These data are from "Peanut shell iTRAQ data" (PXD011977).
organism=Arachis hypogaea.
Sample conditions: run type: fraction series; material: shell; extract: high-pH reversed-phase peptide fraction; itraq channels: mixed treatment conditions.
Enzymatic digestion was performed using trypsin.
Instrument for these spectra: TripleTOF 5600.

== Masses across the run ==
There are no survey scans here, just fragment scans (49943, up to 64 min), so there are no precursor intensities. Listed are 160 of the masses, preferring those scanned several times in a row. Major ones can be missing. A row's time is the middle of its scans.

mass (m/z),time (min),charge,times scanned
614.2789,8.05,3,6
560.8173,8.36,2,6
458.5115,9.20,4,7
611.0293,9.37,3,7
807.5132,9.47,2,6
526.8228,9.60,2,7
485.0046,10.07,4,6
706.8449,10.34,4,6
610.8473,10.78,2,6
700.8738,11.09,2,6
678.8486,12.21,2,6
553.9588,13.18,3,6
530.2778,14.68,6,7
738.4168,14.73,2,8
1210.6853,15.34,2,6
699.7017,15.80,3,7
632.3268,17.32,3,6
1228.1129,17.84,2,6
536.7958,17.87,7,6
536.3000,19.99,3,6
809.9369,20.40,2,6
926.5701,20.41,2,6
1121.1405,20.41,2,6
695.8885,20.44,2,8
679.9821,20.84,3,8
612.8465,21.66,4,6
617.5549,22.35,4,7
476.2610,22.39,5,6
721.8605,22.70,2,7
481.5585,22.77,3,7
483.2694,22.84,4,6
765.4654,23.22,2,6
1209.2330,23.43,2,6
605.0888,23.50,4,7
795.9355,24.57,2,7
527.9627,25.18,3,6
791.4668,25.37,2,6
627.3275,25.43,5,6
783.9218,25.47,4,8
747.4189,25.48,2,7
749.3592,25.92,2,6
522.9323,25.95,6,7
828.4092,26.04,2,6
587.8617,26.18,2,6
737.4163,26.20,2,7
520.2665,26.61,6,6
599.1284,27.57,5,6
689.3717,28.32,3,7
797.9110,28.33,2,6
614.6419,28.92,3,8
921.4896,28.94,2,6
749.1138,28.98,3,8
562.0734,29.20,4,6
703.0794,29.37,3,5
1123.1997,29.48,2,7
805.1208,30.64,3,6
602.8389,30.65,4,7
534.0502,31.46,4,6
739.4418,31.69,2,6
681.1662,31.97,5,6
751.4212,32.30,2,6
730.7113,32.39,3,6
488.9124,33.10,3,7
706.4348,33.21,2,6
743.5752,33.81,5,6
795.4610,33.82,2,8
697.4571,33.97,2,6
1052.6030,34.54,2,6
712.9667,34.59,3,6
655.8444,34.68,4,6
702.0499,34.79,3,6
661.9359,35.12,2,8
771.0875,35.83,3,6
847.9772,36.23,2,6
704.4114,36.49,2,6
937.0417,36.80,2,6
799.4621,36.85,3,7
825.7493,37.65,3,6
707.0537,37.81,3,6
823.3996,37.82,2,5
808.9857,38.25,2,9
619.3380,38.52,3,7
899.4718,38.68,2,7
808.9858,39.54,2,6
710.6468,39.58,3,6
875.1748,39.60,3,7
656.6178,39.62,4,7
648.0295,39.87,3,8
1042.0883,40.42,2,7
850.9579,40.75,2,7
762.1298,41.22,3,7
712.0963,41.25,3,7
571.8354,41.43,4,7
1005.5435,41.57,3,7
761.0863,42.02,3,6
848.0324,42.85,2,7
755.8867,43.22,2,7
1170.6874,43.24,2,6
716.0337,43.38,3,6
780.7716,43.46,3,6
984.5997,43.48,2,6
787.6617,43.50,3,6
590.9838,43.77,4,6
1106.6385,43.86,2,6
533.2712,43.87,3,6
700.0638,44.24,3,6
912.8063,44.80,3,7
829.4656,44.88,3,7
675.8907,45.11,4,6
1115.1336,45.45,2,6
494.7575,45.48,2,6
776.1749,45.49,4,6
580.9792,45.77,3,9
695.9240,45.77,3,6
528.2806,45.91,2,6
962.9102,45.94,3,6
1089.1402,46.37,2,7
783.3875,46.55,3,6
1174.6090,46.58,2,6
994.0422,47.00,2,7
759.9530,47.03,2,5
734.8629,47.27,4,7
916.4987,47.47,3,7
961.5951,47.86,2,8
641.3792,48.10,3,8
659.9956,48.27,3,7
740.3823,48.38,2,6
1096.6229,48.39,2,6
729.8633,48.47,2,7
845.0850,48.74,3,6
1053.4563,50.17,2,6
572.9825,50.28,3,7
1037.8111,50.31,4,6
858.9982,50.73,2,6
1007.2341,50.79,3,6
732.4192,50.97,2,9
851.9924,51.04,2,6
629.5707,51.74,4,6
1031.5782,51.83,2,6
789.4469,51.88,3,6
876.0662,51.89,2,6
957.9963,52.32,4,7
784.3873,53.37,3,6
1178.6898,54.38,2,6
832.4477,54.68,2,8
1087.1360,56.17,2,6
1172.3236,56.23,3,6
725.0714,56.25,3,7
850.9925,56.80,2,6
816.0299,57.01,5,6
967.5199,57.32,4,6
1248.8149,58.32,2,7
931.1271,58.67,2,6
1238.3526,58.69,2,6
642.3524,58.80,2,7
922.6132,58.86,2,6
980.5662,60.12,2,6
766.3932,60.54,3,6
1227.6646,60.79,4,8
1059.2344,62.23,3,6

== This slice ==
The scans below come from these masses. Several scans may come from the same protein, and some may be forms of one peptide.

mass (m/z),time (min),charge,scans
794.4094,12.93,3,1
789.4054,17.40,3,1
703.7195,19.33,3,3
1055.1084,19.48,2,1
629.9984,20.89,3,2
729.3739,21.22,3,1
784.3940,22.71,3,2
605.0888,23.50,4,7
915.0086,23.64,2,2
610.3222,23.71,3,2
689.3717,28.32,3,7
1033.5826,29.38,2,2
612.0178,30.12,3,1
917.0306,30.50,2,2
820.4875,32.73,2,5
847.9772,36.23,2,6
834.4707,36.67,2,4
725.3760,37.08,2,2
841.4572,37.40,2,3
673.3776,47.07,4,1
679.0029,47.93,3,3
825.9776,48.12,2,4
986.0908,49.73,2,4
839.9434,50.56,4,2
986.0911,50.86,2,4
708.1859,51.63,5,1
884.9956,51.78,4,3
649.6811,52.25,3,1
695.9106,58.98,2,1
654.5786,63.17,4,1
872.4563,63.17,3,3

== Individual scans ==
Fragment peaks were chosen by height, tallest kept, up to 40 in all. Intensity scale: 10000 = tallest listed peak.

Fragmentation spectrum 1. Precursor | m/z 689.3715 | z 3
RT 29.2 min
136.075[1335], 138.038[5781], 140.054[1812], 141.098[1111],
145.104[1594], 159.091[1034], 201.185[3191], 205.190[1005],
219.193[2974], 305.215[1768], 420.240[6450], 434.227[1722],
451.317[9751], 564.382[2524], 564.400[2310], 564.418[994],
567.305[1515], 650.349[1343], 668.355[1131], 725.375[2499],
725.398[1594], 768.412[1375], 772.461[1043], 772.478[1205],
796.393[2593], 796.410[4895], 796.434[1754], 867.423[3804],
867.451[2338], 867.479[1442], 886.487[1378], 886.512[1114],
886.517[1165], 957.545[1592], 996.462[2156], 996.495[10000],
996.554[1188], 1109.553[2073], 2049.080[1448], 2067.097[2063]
Match: (itraq8)-AYTPVC(cam)IANHIHLPR
ID confidence: leaning, 75%
Peak identities:
ion	m/z
y6	772.461
y7 +N	886.512
y8 +A	957.545
b6	996.495
immonium Y	136.075
tag ion	305.215

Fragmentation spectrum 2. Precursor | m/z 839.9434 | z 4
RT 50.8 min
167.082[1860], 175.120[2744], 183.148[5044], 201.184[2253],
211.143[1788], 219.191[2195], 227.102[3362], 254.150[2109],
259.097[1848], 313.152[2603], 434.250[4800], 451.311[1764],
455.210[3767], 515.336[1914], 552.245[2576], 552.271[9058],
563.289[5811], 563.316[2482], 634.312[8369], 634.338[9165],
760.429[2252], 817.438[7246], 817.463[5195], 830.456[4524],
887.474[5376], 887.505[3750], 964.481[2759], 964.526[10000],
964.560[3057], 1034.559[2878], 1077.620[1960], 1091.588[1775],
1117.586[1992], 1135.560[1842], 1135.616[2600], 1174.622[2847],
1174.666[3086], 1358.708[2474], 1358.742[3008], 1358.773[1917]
Match: (itraq8)-EEAPVGFTPPELDPNTPSPIFGGSTGGLLR
ID confidence: confident, 99%
Peak identities:
ion	m/z
y1 +R	175.120
y5	515.336
y8 +GST	760.429
y9 +G	817.463
y10 +F	964.526
y11 +I	1077.620
y12 +P	1174.666
y14 +PS	1358.742
b1 +(itraq8)-E	434.250
b2 +E	563.289
b3 +A	634.338
b5 +PV	830.456
b6 +G	887.474
b7 +F	1034.559
b8 +T	1135.616
b8-H2O	1117.586
int PI-CO	183.148
int PI	211.143
int PE	227.102
int PVG	254.150
int PNT	313.152
int PPELD	552.271

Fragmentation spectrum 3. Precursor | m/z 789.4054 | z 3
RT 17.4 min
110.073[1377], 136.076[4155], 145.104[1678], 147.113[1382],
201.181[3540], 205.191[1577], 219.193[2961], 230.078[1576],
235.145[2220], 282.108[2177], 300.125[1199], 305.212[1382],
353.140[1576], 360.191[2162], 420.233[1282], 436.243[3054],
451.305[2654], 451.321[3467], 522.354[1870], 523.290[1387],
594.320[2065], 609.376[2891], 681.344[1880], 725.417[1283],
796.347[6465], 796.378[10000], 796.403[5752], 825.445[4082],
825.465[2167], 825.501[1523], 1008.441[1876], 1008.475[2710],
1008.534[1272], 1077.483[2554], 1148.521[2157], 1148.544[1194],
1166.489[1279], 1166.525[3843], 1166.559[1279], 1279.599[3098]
Match: (itraq8)-MSASDPN(deam)SAIYVTDSAK(itraq8)
ID confidence: confident, 98%
Peak identities:
ion	m/z
y1 +K(itraq8)	451.321
y2 +A	522.354
y3 +S	609.376
y5 +TD	825.465
b2 +(itraq8)-MS	523.290
b3 +A	594.320
b4 +S	681.344
b5 +D	796.378
b7 +PN(deam)	1008.475
b9 +SA	1166.525
b10 +I	1279.599
b8-H2O	1077.483
b9-H2O	1148.521
immonium Y	136.076
tag ion	305.212

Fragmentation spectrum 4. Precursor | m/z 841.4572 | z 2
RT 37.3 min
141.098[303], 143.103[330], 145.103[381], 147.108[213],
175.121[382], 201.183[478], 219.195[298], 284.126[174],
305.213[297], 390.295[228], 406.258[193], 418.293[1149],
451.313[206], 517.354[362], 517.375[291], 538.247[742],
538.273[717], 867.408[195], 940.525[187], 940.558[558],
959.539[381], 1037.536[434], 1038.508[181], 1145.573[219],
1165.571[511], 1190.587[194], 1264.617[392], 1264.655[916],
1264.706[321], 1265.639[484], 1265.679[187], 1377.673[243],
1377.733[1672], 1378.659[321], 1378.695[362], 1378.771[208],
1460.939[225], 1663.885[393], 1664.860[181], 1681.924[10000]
Match: (itraq8)-IVQGLTIDEFSR
ID confidence: confident, 99%
Peak identities:
ion	m/z
y1 +R	175.121
y4 +EFS	538.273
y7 +TID	867.408
y9 +GL	1037.536
y10 +Q	1165.571
y11 +V	1264.655
b1 +(itraq8)-I	418.293
b2 +V	517.375
a1	390.295
tag ion	305.213

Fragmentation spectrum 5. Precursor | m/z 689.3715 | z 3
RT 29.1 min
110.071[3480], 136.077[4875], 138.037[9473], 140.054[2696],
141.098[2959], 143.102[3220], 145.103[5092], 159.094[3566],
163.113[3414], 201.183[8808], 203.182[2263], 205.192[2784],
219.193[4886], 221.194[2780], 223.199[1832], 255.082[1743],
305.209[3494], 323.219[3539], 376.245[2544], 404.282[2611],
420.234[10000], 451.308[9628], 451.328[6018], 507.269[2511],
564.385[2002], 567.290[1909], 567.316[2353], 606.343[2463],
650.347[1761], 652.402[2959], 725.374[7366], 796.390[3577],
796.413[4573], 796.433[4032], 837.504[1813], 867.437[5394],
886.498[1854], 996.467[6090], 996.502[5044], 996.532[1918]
Match: (itraq8)-AYTPVC(cam)IANHIHLPR
ID confidence: tentative, 60%
Peak identities:
ion	m/z
y7	886.498
b1 +(itraq8)-A	376.245
b6	996.502
immonium H	110.071
immonium Y	136.077

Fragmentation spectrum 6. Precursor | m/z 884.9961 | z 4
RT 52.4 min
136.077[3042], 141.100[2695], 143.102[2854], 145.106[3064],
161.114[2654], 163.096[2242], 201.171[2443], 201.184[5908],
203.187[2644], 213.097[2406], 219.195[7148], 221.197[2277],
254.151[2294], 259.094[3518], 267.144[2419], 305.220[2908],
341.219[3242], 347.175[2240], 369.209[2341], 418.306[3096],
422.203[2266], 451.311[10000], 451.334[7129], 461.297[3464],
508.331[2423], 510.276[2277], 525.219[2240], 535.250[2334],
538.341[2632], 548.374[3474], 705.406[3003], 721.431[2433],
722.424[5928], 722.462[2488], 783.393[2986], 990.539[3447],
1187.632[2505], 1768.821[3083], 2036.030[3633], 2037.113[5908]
Match: unidentified

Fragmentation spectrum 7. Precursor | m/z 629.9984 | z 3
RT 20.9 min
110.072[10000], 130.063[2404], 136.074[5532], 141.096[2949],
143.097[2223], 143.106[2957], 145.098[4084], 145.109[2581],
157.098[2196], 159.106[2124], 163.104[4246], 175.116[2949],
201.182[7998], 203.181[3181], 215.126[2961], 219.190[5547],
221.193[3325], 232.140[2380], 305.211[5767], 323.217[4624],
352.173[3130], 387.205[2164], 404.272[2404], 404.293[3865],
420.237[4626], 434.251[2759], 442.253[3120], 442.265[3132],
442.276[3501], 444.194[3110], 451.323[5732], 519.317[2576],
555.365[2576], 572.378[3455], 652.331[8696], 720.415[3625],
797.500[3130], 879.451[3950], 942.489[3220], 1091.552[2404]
Match: (itraq8)-HLLEPDNLPWHGR
ID confidence: confident, 99%
Peak identities:
ion	m/z
y1 +R	175.116
y2 +G	232.140
y5 +PWH	652.331
y7 +NL	879.451
y9 +PD	1091.552
b1 +(itraq8)-H	442.276
b2 +L	555.365
y3-NH3	352.173
immonium H	110.072
tag ion	305.211

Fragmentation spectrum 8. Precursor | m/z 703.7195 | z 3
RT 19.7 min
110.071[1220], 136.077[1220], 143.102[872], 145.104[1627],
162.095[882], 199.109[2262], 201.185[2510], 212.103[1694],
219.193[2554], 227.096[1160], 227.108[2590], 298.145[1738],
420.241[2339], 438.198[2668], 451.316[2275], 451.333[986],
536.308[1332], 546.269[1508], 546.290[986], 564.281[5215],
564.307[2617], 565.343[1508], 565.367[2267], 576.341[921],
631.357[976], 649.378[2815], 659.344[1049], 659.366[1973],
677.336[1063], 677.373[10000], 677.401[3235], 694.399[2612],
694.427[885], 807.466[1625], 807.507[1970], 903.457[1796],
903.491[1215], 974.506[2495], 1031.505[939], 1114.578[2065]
Match: (itraq8)-DGSIPEAGTAVIENK(itraq8)
ID confidence: confident, 99%
Peak identities:
ion	m/z
y1 +K(itraq8)	451.316
y3 +EN	694.399
b1 +(itraq8)-D	420.241
b4 +GSI	677.373
b7 +PEA	974.506
b4-H2O	659.366
a4	649.378

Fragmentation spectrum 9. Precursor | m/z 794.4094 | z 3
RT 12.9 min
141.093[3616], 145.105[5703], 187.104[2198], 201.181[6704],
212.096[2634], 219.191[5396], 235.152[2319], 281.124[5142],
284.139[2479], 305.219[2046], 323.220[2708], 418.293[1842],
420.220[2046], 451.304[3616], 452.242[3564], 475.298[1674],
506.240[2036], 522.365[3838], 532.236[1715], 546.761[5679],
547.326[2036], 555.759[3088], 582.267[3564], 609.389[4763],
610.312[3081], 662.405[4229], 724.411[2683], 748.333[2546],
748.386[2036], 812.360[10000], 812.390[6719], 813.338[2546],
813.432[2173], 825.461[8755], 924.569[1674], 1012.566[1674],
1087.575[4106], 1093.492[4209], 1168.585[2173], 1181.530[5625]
Compared with scan 3, this peptide measures about 15.01 Da heavier. Shared peaks include scan 3's y2, y3 and y5. Shifted by that mass: that scan's b9 to 1181.530.
Match: (itraq8)-M(ox)SASDPNSAIYVTDSAK(itraq8)
ID confidence: confident, 99%
Peak identities:
ion	m/z
y2 +AK(itraq8)	522.365
y3 +S	609.389
y4 +D	724.411
y5 +T	825.461
y7 +YV	1087.575
b1 +(itraq8)-M(ox)	452.242
b3 +SA	610.312
b5 +SD	812.390
b9	1181.530
b8-NH3	1093.492

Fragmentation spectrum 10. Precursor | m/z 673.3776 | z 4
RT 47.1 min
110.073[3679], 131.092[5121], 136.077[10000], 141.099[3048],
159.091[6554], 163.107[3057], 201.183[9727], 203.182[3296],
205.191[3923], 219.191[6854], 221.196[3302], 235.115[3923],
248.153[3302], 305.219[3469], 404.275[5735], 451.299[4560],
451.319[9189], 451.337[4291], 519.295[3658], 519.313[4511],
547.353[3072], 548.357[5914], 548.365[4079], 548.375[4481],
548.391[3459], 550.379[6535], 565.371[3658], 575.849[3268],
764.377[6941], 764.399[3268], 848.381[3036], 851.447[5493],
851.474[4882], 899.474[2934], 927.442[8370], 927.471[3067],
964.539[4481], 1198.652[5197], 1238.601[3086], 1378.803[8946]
Match: (itraq8)-K(itraq8)VQEGVEVFDSIWNK(itraq8)
ID confidence: fairly confident, 90%
Peak identities:
ion	m/z
y1 +K(itraq8)	451.319
y2 +N	565.371
b4^2+	547.353
b5^2+ +G	575.849
b7 +VE	1378.803
immonium W	159.091

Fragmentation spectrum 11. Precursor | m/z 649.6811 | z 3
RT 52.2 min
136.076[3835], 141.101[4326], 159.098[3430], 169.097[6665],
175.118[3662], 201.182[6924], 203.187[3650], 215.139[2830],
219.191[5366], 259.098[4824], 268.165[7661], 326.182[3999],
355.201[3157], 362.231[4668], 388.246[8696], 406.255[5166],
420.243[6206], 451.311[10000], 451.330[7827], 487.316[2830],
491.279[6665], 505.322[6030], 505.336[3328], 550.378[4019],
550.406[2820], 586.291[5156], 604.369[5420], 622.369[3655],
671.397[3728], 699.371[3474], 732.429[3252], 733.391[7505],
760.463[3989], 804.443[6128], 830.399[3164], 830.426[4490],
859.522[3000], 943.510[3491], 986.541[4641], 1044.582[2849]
Match: (itraq8)-DAIEAVTLMIENPAR
ID confidence: confident, 99%
Peak identities:
ion	m/z
y1 +R	175.118
y5	586.291
y6 +I	699.371
y7 +M	830.426
y8 +L	943.510
b1 +(itraq8)-D	420.243
b2 +A	491.279
b3 +I	604.369
b4 +E	733.391
b5 +A	804.443
y3-NH3	326.182
b7-H2O	986.541

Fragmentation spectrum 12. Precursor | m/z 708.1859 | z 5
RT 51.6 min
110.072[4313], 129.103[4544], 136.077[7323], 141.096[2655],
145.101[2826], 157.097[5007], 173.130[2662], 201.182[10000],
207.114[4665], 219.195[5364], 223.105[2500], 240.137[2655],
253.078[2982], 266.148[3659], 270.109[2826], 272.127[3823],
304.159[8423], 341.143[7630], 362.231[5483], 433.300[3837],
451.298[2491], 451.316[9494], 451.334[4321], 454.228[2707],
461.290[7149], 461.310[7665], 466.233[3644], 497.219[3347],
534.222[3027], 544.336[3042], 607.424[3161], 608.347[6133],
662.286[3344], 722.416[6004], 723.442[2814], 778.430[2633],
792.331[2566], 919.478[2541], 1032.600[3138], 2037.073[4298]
Match: none found

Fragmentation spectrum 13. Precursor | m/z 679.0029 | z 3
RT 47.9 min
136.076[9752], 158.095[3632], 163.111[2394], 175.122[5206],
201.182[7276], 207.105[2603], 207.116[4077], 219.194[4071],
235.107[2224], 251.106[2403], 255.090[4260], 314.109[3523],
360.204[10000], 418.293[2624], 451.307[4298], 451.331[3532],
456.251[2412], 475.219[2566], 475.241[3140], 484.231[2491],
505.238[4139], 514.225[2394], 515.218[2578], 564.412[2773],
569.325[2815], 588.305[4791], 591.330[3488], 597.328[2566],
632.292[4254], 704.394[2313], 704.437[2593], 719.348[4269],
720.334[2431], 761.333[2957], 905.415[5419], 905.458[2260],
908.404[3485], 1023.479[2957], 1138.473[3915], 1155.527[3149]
Match: LGLPDTGLISYGEMLDQGR
ID confidence: fairly confident, 90%
Peak identities:
ion	m/z
y1 +R	175.122
y3 +QG	360.204
y4 +D	475.219
y5 +L	588.305
y6 +M	719.348
y8 +GE	905.415
y10 +SY	1155.527
b6	597.328
y1-NH3	158.095
y10-NH3	1138.473
immonium Y	136.076

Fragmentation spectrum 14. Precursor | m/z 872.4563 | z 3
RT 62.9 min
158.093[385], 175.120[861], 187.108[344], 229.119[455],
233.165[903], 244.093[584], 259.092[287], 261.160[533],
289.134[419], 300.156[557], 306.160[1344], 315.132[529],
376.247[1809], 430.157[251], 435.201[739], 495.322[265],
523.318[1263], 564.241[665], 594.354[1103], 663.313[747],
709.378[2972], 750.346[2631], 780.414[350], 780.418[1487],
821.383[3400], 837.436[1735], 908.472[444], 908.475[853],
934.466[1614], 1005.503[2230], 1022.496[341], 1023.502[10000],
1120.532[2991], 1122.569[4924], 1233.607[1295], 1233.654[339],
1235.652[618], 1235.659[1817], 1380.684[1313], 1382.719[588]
Match: (itraq8)-AFADAGADVLFIDALASVEEMR
ID confidence: confident, 99%
Peak identities:
ion	m/z
y1 +R	175.120
y2 +M	306.160
y3 +E	435.201
y4 +E	564.241
y5 +V	663.313
y6 +S	750.346
y7 +A	821.383
y8 +L	934.466
y9 +A	1005.503
y10 +D	1120.532
y11 +I	1233.607
y12 +F	1380.684
b1 +(itraq8)-A	376.247
b2 +F	523.318
b3 +A	594.354
b4 +D	709.378
b5 +A	780.418
b6 +G	837.436
b7 +A	908.475
b8 +D	1023.502
b9 +V	1122.569
b10 +L	1235.659
b11 +F	1382.719
y1-NH3	158.093
y2-NH3	289.134
a2	495.322
int SV	187.108
int ID	229.119
int LF-CO	233.165
int DAG	244.093
int EE	259.092
int LF	261.160
int IDA	300.156
int ADAG	315.132

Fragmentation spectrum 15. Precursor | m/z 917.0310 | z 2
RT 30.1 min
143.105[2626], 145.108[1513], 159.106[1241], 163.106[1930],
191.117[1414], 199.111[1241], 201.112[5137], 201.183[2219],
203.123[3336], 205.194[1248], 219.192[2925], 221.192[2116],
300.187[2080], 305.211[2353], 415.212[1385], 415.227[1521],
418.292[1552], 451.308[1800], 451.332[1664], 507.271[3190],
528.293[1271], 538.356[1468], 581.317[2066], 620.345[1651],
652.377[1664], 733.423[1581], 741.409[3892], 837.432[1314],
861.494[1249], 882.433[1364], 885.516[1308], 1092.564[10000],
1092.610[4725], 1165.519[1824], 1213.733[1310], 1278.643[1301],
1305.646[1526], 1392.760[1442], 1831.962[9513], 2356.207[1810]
Match: (itraq8)-SDLLQSSSFLK(itraq8)
ID confidence: fairly confident, 90%
Peak identities:
ion	m/z
y8	1213.733
b2 +(itraq8)-SD	507.271
b3 +L	620.345
b5 +LQ	861.494
tag ion	305.211

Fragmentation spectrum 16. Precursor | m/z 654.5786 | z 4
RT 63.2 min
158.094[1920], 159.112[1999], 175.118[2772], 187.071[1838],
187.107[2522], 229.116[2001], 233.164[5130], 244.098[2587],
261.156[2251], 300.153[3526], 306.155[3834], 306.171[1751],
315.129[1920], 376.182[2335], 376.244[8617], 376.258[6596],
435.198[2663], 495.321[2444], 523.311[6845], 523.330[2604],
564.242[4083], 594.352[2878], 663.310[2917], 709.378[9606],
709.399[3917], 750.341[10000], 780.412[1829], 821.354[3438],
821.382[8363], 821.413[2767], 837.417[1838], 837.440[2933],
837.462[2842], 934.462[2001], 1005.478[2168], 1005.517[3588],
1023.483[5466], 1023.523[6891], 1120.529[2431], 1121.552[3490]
Same neutral mass as scan 14, at another charge and at about the same time. The peaks in common include scan 14's y3, y4, y5, y6, y7, y8, y9 and y10.
Match: (itraq8)-AFADAGADVLFIDALASVEEMR
ID confidence: confident, 99%
Peak identities:
ion	m/z
y1 +R	175.118
y2 +M	306.155
y3 +E	435.198
y4 +E	564.242
y5 +V	663.310
y6 +S	750.341
y7 +A	821.382
y8 +L	934.462
y9 +A	1005.517
y10 +D	1120.529
b1 +(itraq8)-A	376.244
b2 +F	523.311
b3 +A	594.352
b4 +D	709.378
b5 +A	780.412
b6 +G	837.440
b8 +AD	1023.523
y1-NH3	158.094
b8-H2O	1005.478
a2	495.321
int SV-CO	159.112
int AD	187.071
int SV	187.107
int ID	229.116
int LF-CO	233.164
int LF	261.156
int IDA	300.153
int ADAG	315.129
int FID	376.182

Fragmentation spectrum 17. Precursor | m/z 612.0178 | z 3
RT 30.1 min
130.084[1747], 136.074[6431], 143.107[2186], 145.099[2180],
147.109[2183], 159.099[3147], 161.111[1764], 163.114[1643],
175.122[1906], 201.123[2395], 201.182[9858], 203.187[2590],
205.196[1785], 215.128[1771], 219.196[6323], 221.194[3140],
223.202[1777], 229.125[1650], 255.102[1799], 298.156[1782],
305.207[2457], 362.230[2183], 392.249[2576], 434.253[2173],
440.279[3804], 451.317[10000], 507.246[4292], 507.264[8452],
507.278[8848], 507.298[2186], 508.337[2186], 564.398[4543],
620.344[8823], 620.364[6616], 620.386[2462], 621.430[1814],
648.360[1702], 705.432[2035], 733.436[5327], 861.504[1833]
Match: (itraq8)-SDLLQSSSFLK(itraq8) with an M+1 precursor
ID confidence: confident, 98%
Peak identities:
ion	m/z
y1 +K(itraq8)	451.317
y2 +L	564.398
b1 +(itraq8)-S	392.249
b2 +D	507.278
b3 +L	620.364
b4 +L	733.436
b5 +Q	861.504

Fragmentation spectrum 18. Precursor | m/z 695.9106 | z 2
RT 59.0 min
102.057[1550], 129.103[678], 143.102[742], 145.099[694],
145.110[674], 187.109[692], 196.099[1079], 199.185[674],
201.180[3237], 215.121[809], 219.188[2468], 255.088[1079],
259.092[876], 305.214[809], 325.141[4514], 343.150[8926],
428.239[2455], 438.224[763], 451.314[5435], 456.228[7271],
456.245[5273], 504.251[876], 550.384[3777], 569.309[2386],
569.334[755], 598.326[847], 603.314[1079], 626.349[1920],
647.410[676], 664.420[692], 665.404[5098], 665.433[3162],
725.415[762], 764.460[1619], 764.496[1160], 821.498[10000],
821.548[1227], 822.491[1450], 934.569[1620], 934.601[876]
Match: no confident match

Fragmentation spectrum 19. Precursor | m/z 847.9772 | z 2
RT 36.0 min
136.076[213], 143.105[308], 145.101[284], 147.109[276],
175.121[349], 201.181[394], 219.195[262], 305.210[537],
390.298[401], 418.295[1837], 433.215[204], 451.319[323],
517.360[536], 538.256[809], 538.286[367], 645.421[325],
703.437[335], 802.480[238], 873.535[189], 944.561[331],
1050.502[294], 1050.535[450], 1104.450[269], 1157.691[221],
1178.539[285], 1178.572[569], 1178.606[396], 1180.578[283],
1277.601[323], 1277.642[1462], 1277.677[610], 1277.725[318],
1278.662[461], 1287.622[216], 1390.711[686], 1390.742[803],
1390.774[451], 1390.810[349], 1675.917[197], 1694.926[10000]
Match: (itraq8)-IVQGLNIDEFSR
ID confidence: fairly confident, 90%
Peak identities:
ion	m/z
y1 +R	175.121
y4 +EFS	538.256
y9	1050.535
y10 +Q	1178.572
y11 +V	1277.642
b1 +(itraq8)-I	418.295
b2 +V	517.360
b3 +Q	645.421
b8	1157.691
a1	390.298
p	1694.926
tag ion	305.210

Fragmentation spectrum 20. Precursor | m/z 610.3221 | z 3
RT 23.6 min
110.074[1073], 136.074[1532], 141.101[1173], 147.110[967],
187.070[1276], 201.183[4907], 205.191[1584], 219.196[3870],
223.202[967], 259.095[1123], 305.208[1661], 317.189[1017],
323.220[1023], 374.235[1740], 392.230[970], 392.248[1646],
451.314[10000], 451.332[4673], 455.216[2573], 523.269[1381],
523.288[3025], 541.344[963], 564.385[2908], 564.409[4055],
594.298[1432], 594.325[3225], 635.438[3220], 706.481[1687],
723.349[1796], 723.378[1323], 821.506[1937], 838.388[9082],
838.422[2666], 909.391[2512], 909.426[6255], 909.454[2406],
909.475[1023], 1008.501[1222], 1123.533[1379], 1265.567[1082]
Match: (itraq8)-SMAEDAVDAAIK(itraq8)
ID confidence: confident, 99%
Peak identities:
ion	m/z
y1 +K(itraq8)	451.314
y2 +I	564.409
y3 +A	635.438
y4 +A	706.481
y5 +D	821.506
b1 +(itraq8)-S	392.248
b2 +M	523.288
b3 +A	594.325
b4 +E	723.378
b5 +D	838.388
b6 +A	909.426
b7 +V	1008.501
b8 +D	1123.533
int DA	187.070

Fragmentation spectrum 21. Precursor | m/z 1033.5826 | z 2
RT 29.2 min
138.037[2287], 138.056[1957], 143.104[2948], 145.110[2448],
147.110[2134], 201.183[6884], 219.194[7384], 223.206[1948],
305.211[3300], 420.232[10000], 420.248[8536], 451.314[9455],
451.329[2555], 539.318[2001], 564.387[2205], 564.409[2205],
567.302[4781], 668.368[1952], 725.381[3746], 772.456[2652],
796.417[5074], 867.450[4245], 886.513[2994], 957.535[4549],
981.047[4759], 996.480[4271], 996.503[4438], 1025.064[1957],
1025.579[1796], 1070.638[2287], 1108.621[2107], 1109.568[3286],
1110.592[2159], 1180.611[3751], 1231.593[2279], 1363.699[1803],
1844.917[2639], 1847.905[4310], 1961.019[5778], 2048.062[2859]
Match: (itraq8)-AYTPVC(cam)IANHIHLPR
ID confidence: fairly confident, 90%
Peak identities:
ion	m/z
y6	772.456
y7 +N	886.513
y8 +A	957.535
y9 +I	1070.638
b2 +(itraq8)-AY	539.318
b6	996.503
b8 +IA	1180.611
p-NH3^2+	1025.064
tag ion	305.211

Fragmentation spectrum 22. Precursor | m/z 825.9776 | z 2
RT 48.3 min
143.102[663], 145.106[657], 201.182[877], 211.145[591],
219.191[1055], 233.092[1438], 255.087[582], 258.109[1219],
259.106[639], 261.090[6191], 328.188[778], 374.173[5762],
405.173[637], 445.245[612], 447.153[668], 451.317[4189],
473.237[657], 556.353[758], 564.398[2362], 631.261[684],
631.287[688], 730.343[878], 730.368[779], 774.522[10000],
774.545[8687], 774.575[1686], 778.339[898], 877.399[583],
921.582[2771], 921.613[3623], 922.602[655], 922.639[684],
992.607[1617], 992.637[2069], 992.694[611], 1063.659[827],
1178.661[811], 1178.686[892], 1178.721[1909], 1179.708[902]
Match: MELVDAAFPLLK(itraq8)
ID confidence: confident, 99%
Peak identities:
ion	m/z
y1 +K(itraq8)	451.317
y2 +L	564.398
y4 +PL	774.545
y5 +F	921.613
y6 +A	992.637
y8 +DA	1178.721
b2 +ME	261.090
b3 +L	374.173
b4 +V	473.237
b7 +DAA	730.343
b8 +F	877.399
a2	233.092
a4	445.245
int PL	211.145
int DAA	258.109
int LVD	328.188
int DAAF	405.173

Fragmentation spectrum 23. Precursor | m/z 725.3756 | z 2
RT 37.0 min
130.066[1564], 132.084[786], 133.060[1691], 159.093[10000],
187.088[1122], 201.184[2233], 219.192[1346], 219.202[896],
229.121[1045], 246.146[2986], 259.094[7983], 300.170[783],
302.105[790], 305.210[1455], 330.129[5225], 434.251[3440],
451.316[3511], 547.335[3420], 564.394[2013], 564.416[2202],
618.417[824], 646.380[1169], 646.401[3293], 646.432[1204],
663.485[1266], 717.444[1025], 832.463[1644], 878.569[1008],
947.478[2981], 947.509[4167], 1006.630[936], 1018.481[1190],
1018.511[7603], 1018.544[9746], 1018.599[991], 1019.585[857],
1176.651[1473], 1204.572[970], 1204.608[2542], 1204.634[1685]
Match: (itraq8)-ELVADDAWLN
ID confidence: confident, 99%
Peak identities:
ion	m/z
y1 +N	133.060
y2 +L	246.146
b1 +(itraq8)-E	434.251
b2 +L	547.335
b3 +V	646.401
b4 +A	717.444
b5 +D	832.463
b6 +D	947.509
b7 +A	1018.544
b8 +W	1204.608
y2-NH3	229.121
a3	618.417
int WL	300.170
immonium W	159.093
tag ion	305.210

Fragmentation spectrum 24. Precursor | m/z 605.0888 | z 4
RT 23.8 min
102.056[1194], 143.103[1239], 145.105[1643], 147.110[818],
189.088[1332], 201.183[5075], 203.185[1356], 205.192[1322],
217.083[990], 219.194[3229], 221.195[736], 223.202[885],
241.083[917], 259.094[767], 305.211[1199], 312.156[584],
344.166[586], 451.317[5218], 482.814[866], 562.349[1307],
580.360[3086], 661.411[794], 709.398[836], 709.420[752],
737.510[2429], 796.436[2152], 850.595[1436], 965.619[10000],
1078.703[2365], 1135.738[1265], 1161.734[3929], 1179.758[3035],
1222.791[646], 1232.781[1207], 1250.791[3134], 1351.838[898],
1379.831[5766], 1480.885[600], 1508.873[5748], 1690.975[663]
Match: (itraq8)-K(itraq8)LDLTAEELSEEK(itraq8)
ID confidence: confident, 99%
Peak identities:
ion	m/z
y1 +K(itraq8)	451.317
y2 +E	580.360
y3 +E	709.398
y4 +S	796.436
b1 +(itraq8)-K(itraq8)	737.510
b2 +L	850.595
b3 +D	965.619
b4 +L	1078.703
b5 +T	1179.758
b6 +A	1250.791
b7 +E	1379.831
b8 +E	1508.873
y2-H2O	562.349
b5-H2O	1161.734
b6-H2O	1232.781
b10-H2O	1690.975
a6	1222.791
a7	1351.838
a8	1480.885
int SE-CO	189.088
int SE	217.083
int EE-H2O	241.083
int EE	259.094
immonium E	102.056
tag ion	305.211

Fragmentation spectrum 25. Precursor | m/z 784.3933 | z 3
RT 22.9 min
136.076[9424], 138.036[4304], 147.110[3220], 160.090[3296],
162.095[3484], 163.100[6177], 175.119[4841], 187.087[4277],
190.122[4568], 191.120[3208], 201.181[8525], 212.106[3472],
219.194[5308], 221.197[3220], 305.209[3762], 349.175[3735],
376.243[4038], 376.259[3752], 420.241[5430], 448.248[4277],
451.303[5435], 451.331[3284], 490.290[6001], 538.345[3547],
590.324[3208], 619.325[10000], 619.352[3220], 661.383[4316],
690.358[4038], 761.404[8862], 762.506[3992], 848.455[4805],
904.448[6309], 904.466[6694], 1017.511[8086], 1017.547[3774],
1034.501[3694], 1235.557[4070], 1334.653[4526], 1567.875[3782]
Match: (itraq8)-ANEAASADSNVINEAAAVSSR
ID confidence: confident, 99%
Peak identities:
ion	m/z
y1 +R	175.119
y4 +VSS	448.248
y6 +AA	590.324
y9 +NEA	904.448
y10 +I	1017.547
b1 +(itraq8)-A	376.243
b2 +N	490.290
b3 +E	619.325
b5 +AA	761.404
b6 +S	848.455
b8 +AD	1034.501
b10 +SN	1235.557
b11 +V	1334.653
tag ion	305.209

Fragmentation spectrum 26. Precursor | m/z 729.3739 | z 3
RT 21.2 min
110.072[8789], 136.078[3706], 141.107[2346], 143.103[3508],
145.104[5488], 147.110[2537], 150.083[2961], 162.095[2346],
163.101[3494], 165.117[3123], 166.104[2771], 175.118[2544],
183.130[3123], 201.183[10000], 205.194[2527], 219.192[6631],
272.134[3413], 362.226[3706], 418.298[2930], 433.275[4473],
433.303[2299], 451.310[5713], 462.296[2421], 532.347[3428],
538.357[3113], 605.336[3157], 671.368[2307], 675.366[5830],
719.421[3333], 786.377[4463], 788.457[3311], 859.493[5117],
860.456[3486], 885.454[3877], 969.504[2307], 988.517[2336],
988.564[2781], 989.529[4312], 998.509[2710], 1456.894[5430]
Match: no peptide assigned

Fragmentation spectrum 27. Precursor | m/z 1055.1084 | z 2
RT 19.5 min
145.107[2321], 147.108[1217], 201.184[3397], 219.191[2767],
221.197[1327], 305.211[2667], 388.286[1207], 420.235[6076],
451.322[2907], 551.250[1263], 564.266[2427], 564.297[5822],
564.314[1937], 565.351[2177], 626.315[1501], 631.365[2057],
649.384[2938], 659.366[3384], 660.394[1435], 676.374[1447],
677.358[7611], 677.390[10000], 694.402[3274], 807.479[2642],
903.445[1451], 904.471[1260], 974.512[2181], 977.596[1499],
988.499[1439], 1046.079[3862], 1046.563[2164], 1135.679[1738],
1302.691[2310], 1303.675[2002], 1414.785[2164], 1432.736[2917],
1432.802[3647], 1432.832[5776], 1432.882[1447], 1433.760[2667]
Same neutral mass as scan 8, in a different charge state and at about the same time. Shared peaks include scan 8's b1, b4, b7, y1 and y3.
Match: (itraq8)-DGSIPEAGTAVIENK(itraq8)
ID confidence: confident, 99%
Peak identities:
ion	m/z
y1 +K(itraq8)	451.322
y2 +N	565.351
y3 +E	694.402
y4 +I	807.479
y6 +AV	977.596
y8 +GT	1135.679
y11 +PEA	1432.802
b1 +(itraq8)-D	420.235
b3 +GS	564.297
b4 +I	677.390
b7 +PEA	974.512
b11	1302.691
y11-H2O	1414.785
b4-H2O	659.366
a4	649.384
p-H2O^2+	1046.079
p-NH3^2+	1046.563
tag ion	305.211

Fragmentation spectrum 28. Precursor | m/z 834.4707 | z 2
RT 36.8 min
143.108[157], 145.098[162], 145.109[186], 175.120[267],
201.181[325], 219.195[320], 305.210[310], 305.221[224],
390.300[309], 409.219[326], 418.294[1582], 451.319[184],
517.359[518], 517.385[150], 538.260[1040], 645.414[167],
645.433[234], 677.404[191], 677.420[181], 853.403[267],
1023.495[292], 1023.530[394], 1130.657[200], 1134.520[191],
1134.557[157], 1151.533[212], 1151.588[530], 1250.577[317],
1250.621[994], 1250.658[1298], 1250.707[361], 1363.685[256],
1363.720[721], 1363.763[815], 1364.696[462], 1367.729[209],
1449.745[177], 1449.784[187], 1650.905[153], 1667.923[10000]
Match: (itraq8)-IVQGLSIDEFSR
ID confidence: confident, 99%
Peak identities:
ion	m/z
y1 +R	175.120
y3 +FS	409.219
y4 +E	538.260
y7 +SID	853.403
y9 +GL	1023.495
y10 +Q	1151.588
y11 +V	1250.621
b1 +(itraq8)-I	418.294
b2 +V	517.359
b3 +Q	645.414
b8	1130.657
y10-NH3	1134.557
a1	390.300
p	1667.923
tag ion	305.210

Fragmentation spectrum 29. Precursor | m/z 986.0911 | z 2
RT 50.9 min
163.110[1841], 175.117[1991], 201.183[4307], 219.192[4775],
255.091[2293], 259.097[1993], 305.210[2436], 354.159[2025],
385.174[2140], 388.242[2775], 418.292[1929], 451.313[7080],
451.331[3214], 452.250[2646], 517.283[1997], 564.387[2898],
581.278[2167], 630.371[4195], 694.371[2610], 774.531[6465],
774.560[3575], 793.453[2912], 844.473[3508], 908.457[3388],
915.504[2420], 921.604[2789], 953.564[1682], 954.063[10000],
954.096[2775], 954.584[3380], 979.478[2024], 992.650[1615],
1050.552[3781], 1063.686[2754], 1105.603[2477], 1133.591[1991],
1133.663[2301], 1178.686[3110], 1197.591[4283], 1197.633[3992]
Compared with scan 22, the neutral mass is about 320.23 Da heavier. Recurring here: that scan's y1, y4, y5 and y6. Shifted by that mass: scan 22's b4 to 793.453, b7 to 1050.552, b8 to 1197.633.
Match: (itraq8)-M(ox)ELVDAAFPLLK(itraq8)
ID confidence: confident, 99%
Peak identities:
ion	m/z
y1 +K(itraq8)	451.313
y4 +PLL	774.531
y5 +F	921.604
y6 +A	992.650
y7 +A	1063.686
y8 +D	1178.686
b1 +(itraq8)-M(ox)	452.250
b3 +EL	694.371
b4 +V	793.453
b5 +D	908.457
b7 +AA	1050.552
b8 +F	1197.633
b5-CH4SO	844.473
b6-CH4SO	915.504

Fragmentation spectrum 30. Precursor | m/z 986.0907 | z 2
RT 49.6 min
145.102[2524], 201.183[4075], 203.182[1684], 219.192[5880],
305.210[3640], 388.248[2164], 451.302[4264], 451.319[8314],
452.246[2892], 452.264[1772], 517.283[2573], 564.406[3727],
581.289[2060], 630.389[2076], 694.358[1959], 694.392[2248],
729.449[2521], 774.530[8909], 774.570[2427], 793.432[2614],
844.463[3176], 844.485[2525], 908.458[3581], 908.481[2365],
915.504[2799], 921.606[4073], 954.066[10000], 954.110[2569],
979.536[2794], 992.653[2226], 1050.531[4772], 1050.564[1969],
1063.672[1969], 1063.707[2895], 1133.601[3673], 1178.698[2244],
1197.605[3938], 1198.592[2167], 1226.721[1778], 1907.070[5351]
The same precursor as scan 29. Recurring here: that scan's b1, b7, y1, y4, y5, y6, y7 and y8.
Match: (itraq8)-M(ox)ELVDAAFPLLK(itraq8)
ID confidence: confident, 99%
Peak identities:
ion	m/z
y1 +K(itraq8)	451.319
y2 +L	564.406
y4 +PL	774.530
y5 +F	921.606
y6 +A	992.653
y7 +A	1063.672
y8 +D	1178.698
b1 +(itraq8)-M(ox)	452.246
b2 +E	581.289
b4 +LV	793.432
b5 +D	908.481
b7 +AA	1050.531
b8 +F	1197.605
y9-H2O^2+	630.389
b5-CH4SO	844.463
b6-CH4SO	915.504
b8-CH4SO	1133.601
p-CH4SO^2+	954.066
tag ion	305.210

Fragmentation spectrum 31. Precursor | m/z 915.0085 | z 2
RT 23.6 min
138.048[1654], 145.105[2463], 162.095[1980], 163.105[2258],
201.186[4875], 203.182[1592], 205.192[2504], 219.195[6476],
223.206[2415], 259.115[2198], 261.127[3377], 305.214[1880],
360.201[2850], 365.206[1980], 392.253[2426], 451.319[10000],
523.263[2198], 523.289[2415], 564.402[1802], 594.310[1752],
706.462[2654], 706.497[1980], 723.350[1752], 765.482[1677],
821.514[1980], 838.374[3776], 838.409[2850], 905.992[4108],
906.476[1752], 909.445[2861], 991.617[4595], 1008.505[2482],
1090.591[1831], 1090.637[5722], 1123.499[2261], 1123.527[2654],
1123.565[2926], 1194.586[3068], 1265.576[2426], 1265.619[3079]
The same neutral mass as scan 20, at another charge and at about the same time. Shared peaks include scan 20's b1, b2, b6, b7, b8, y1, y2 and y5.
Match: (itraq8)-SMAEDAVDAAIK(itraq8)
ID confidence: confident, 99%
Peak identities:
ion	m/z
y1 +K(itraq8)	451.319
y2 +I	564.402
y5 +DAA	821.514
y7 +AV	991.617
b1 +(itraq8)-S	392.253
b2 +M	523.289
b5 +AED	838.409
b6 +A	909.445
b7 +V	1008.505
b8 +D	1123.527
b9 +A	1194.586
b10 +A	1265.619
p-H2O^2+	905.992
p-NH3^2+	906.476
tag ion	305.214

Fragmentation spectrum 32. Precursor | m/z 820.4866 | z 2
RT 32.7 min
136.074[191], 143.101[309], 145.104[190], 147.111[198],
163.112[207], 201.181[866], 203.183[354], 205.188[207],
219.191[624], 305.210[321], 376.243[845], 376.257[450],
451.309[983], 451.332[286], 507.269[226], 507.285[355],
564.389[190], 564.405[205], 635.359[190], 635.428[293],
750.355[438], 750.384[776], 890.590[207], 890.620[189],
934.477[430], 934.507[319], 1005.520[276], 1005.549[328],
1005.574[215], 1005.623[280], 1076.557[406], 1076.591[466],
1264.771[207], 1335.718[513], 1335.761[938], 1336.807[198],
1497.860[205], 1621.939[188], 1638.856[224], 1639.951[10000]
Match: (itraq8)-AMQDALAALK(itraq8)
ID confidence: confident, 99%
Peak identities:
ion	m/z
y1 +K(itraq8)	451.309
y2 +L	564.405
y3 +A	635.428
y6 +ALA	890.590
y7 +D	1005.623
b1 +(itraq8)-A	376.243
b2 +M	507.285
b3 +Q	635.359
b4 +D	750.384
b6 +AL	934.507
b7 +A	1005.520
b8 +A	1076.557
p	1639.951
tag ion	305.210

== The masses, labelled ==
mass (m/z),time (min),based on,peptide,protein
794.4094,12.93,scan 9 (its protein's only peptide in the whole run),(itraq8)-M(ox)SASDPNSAIYVTDSAK(itraq8),"Tryptophan--tRNA ligase, cytoplasmic (A0A444XDK3) (rests on one peptide)"
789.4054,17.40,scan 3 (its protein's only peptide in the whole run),(itraq8)-MSASDPN(deam)SAIYVTDSAK(itraq8),"Tryptophan--tRNA ligase, cytoplasmic (A0A444XDK3) (rests on one peptide)"
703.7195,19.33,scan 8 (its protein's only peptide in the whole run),(itraq8)-DGSIPEAGTAVIENK(itraq8),Chalcone-flavonone isomerase family protein (A0A444XU33) (rests on one peptide)
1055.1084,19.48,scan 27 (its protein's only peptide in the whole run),(itraq8)-DGSIPEAGTAVIENK(itraq8),Chalcone-flavonone isomerase family protein (A0A444XU33) (rests on one peptide)
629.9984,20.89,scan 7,(itraq8)-HLLEPDNLPWHGR,UDP-glucuronate decarboxylase (A0A445E4X9)
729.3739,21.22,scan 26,no label,-
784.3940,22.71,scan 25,(itraq8)-ANEAASADSNVINEAAAVSSR,CCR4-NOT transcription complex subunit (A0A444YRK7)
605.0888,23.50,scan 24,(itraq8)-K(itraq8)LDLTAEELSEEK(itraq8),malate dehydrogenase (A0A444XPX7)
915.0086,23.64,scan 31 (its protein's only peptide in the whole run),(itraq8)-SMAEDAVDAAIK(itraq8),a variant or close relative of glycerol-3-phosphate dehydrogenase (A0A444XT88) (rests on one peptide)
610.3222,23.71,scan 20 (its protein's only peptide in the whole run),(itraq8)-SMAEDAVDAAIK(itraq8),a variant or close relative of glycerol-3-phosphate dehydrogenase (A0A444XT88) (rests on one peptide)
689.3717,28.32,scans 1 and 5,(itraq8)-AYTPVC(cam)IANHIHLPR (uncertain),"CCR4-NOT transcription complex subunit (A0A444YRK7), if the peptide is right"
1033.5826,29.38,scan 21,(itraq8)-AYTPVC(cam)IANHIHLPR,CCR4-NOT transcription complex subunit (A0A444YRK7)
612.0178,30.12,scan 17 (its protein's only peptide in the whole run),(itraq8)-SDLLQSSSFLK(itraq8) with an M+1 precursor,Glycosyl hydrolase family 13 catalytic domain-containing protein (A0A444YH16) (rests on one peptide)
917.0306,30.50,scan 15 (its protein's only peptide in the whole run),(itraq8)-SDLLQSSSFLK(itraq8),Glycosyl hydrolase family 13 catalytic domain-containing protein (A0A444YH16) (rests on one peptide)
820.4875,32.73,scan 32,(itraq8)-AMQDALAALK(itraq8),Uncharacterized protein (A0A445D9V5)
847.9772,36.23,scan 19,(itraq8)-IVQGLNIDEFSR,a variant or close relative of malate dehydrogenase (A0A444XPX7)
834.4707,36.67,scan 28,(itraq8)-IVQGLSIDEFSR,malate dehydrogenase (A0A444XPX7)
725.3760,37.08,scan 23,(itraq8)-ELVADDAWLN,malate dehydrogenase (A0A444XPX7)
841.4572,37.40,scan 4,(itraq8)-IVQGLTIDEFSR,a variant or close relative of malate dehydrogenase (A0A444XPX7)
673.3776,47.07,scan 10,(itraq8)-K(itraq8)VQEGVEVFDSIWNK(itraq8),CCR4-NOT transcription complex subunit (A0A444YRK7)
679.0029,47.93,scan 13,LGLPDTGLISYGEMLDQGR,Uncharacterized protein (A0A445D9V5)
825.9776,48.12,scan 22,MELVDAAFPLLK(itraq8),malate dehydrogenase (A0A444XPX7)
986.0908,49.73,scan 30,(itraq8)-M(ox)ELVDAAFPLLK(itraq8),malate dehydrogenase (A0A444XPX7)
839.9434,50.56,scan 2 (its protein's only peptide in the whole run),(itraq8)-EEAPVGFTPPELDPNTPSPIFGGSTGGLLR,"Photosystem I reaction center subunit II, chloroplastic (A0A444XGJ6) (rests on one peptide)"
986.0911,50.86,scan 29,(itraq8)-M(ox)ELVDAAFPLLK(itraq8),malate dehydrogenase (A0A444XPX7)
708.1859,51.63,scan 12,no label,-
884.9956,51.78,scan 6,no label,-
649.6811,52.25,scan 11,(itraq8)-DAIEAVTLMIENPAR,UDP-glucuronate decarboxylase (A0A445E4X9)
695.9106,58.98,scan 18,no label,-
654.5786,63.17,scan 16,(itraq8)-AFADAGADVLFIDALASVEEMR,Uncharacterized protein (A0A445D9V5)
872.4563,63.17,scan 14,(itraq8)-AFADAGADVLFIDALASVEEMR,Uncharacterized protein (A0A445D9V5)

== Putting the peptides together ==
- Scans 4, 19, 22, 23, 24, 28, 29 and 30: 6 peptides of malate dehydrogenase (Ahy_B09g097821, A0A444XPX7) or of its close relatives.
- Scans 7 and 11: 2 peptides of UDP-glucuronate decarboxylase (Ahy_A03g016988, A0A445E4X9). These scans cover residues 62-74 and 272-286 of its 394 residues.
- Scans 10, 21 and 25: 3 peptides of CCR4-NOT transcription complex subunit (Ahy_B06g084312, A0A444YRK7). These scans cover residues 17-31, 468-488 and 761-775 of its 901 residues. Scans 1 and 5 may belong here too.
- Scans 13, 14, 16 and 32: 3 peptides of Uncharacterized protein (Ahy_A04g017068, A0A445D9V5). These scans cover residues 135-153, 258-279 and 330-339 of its 446 residues.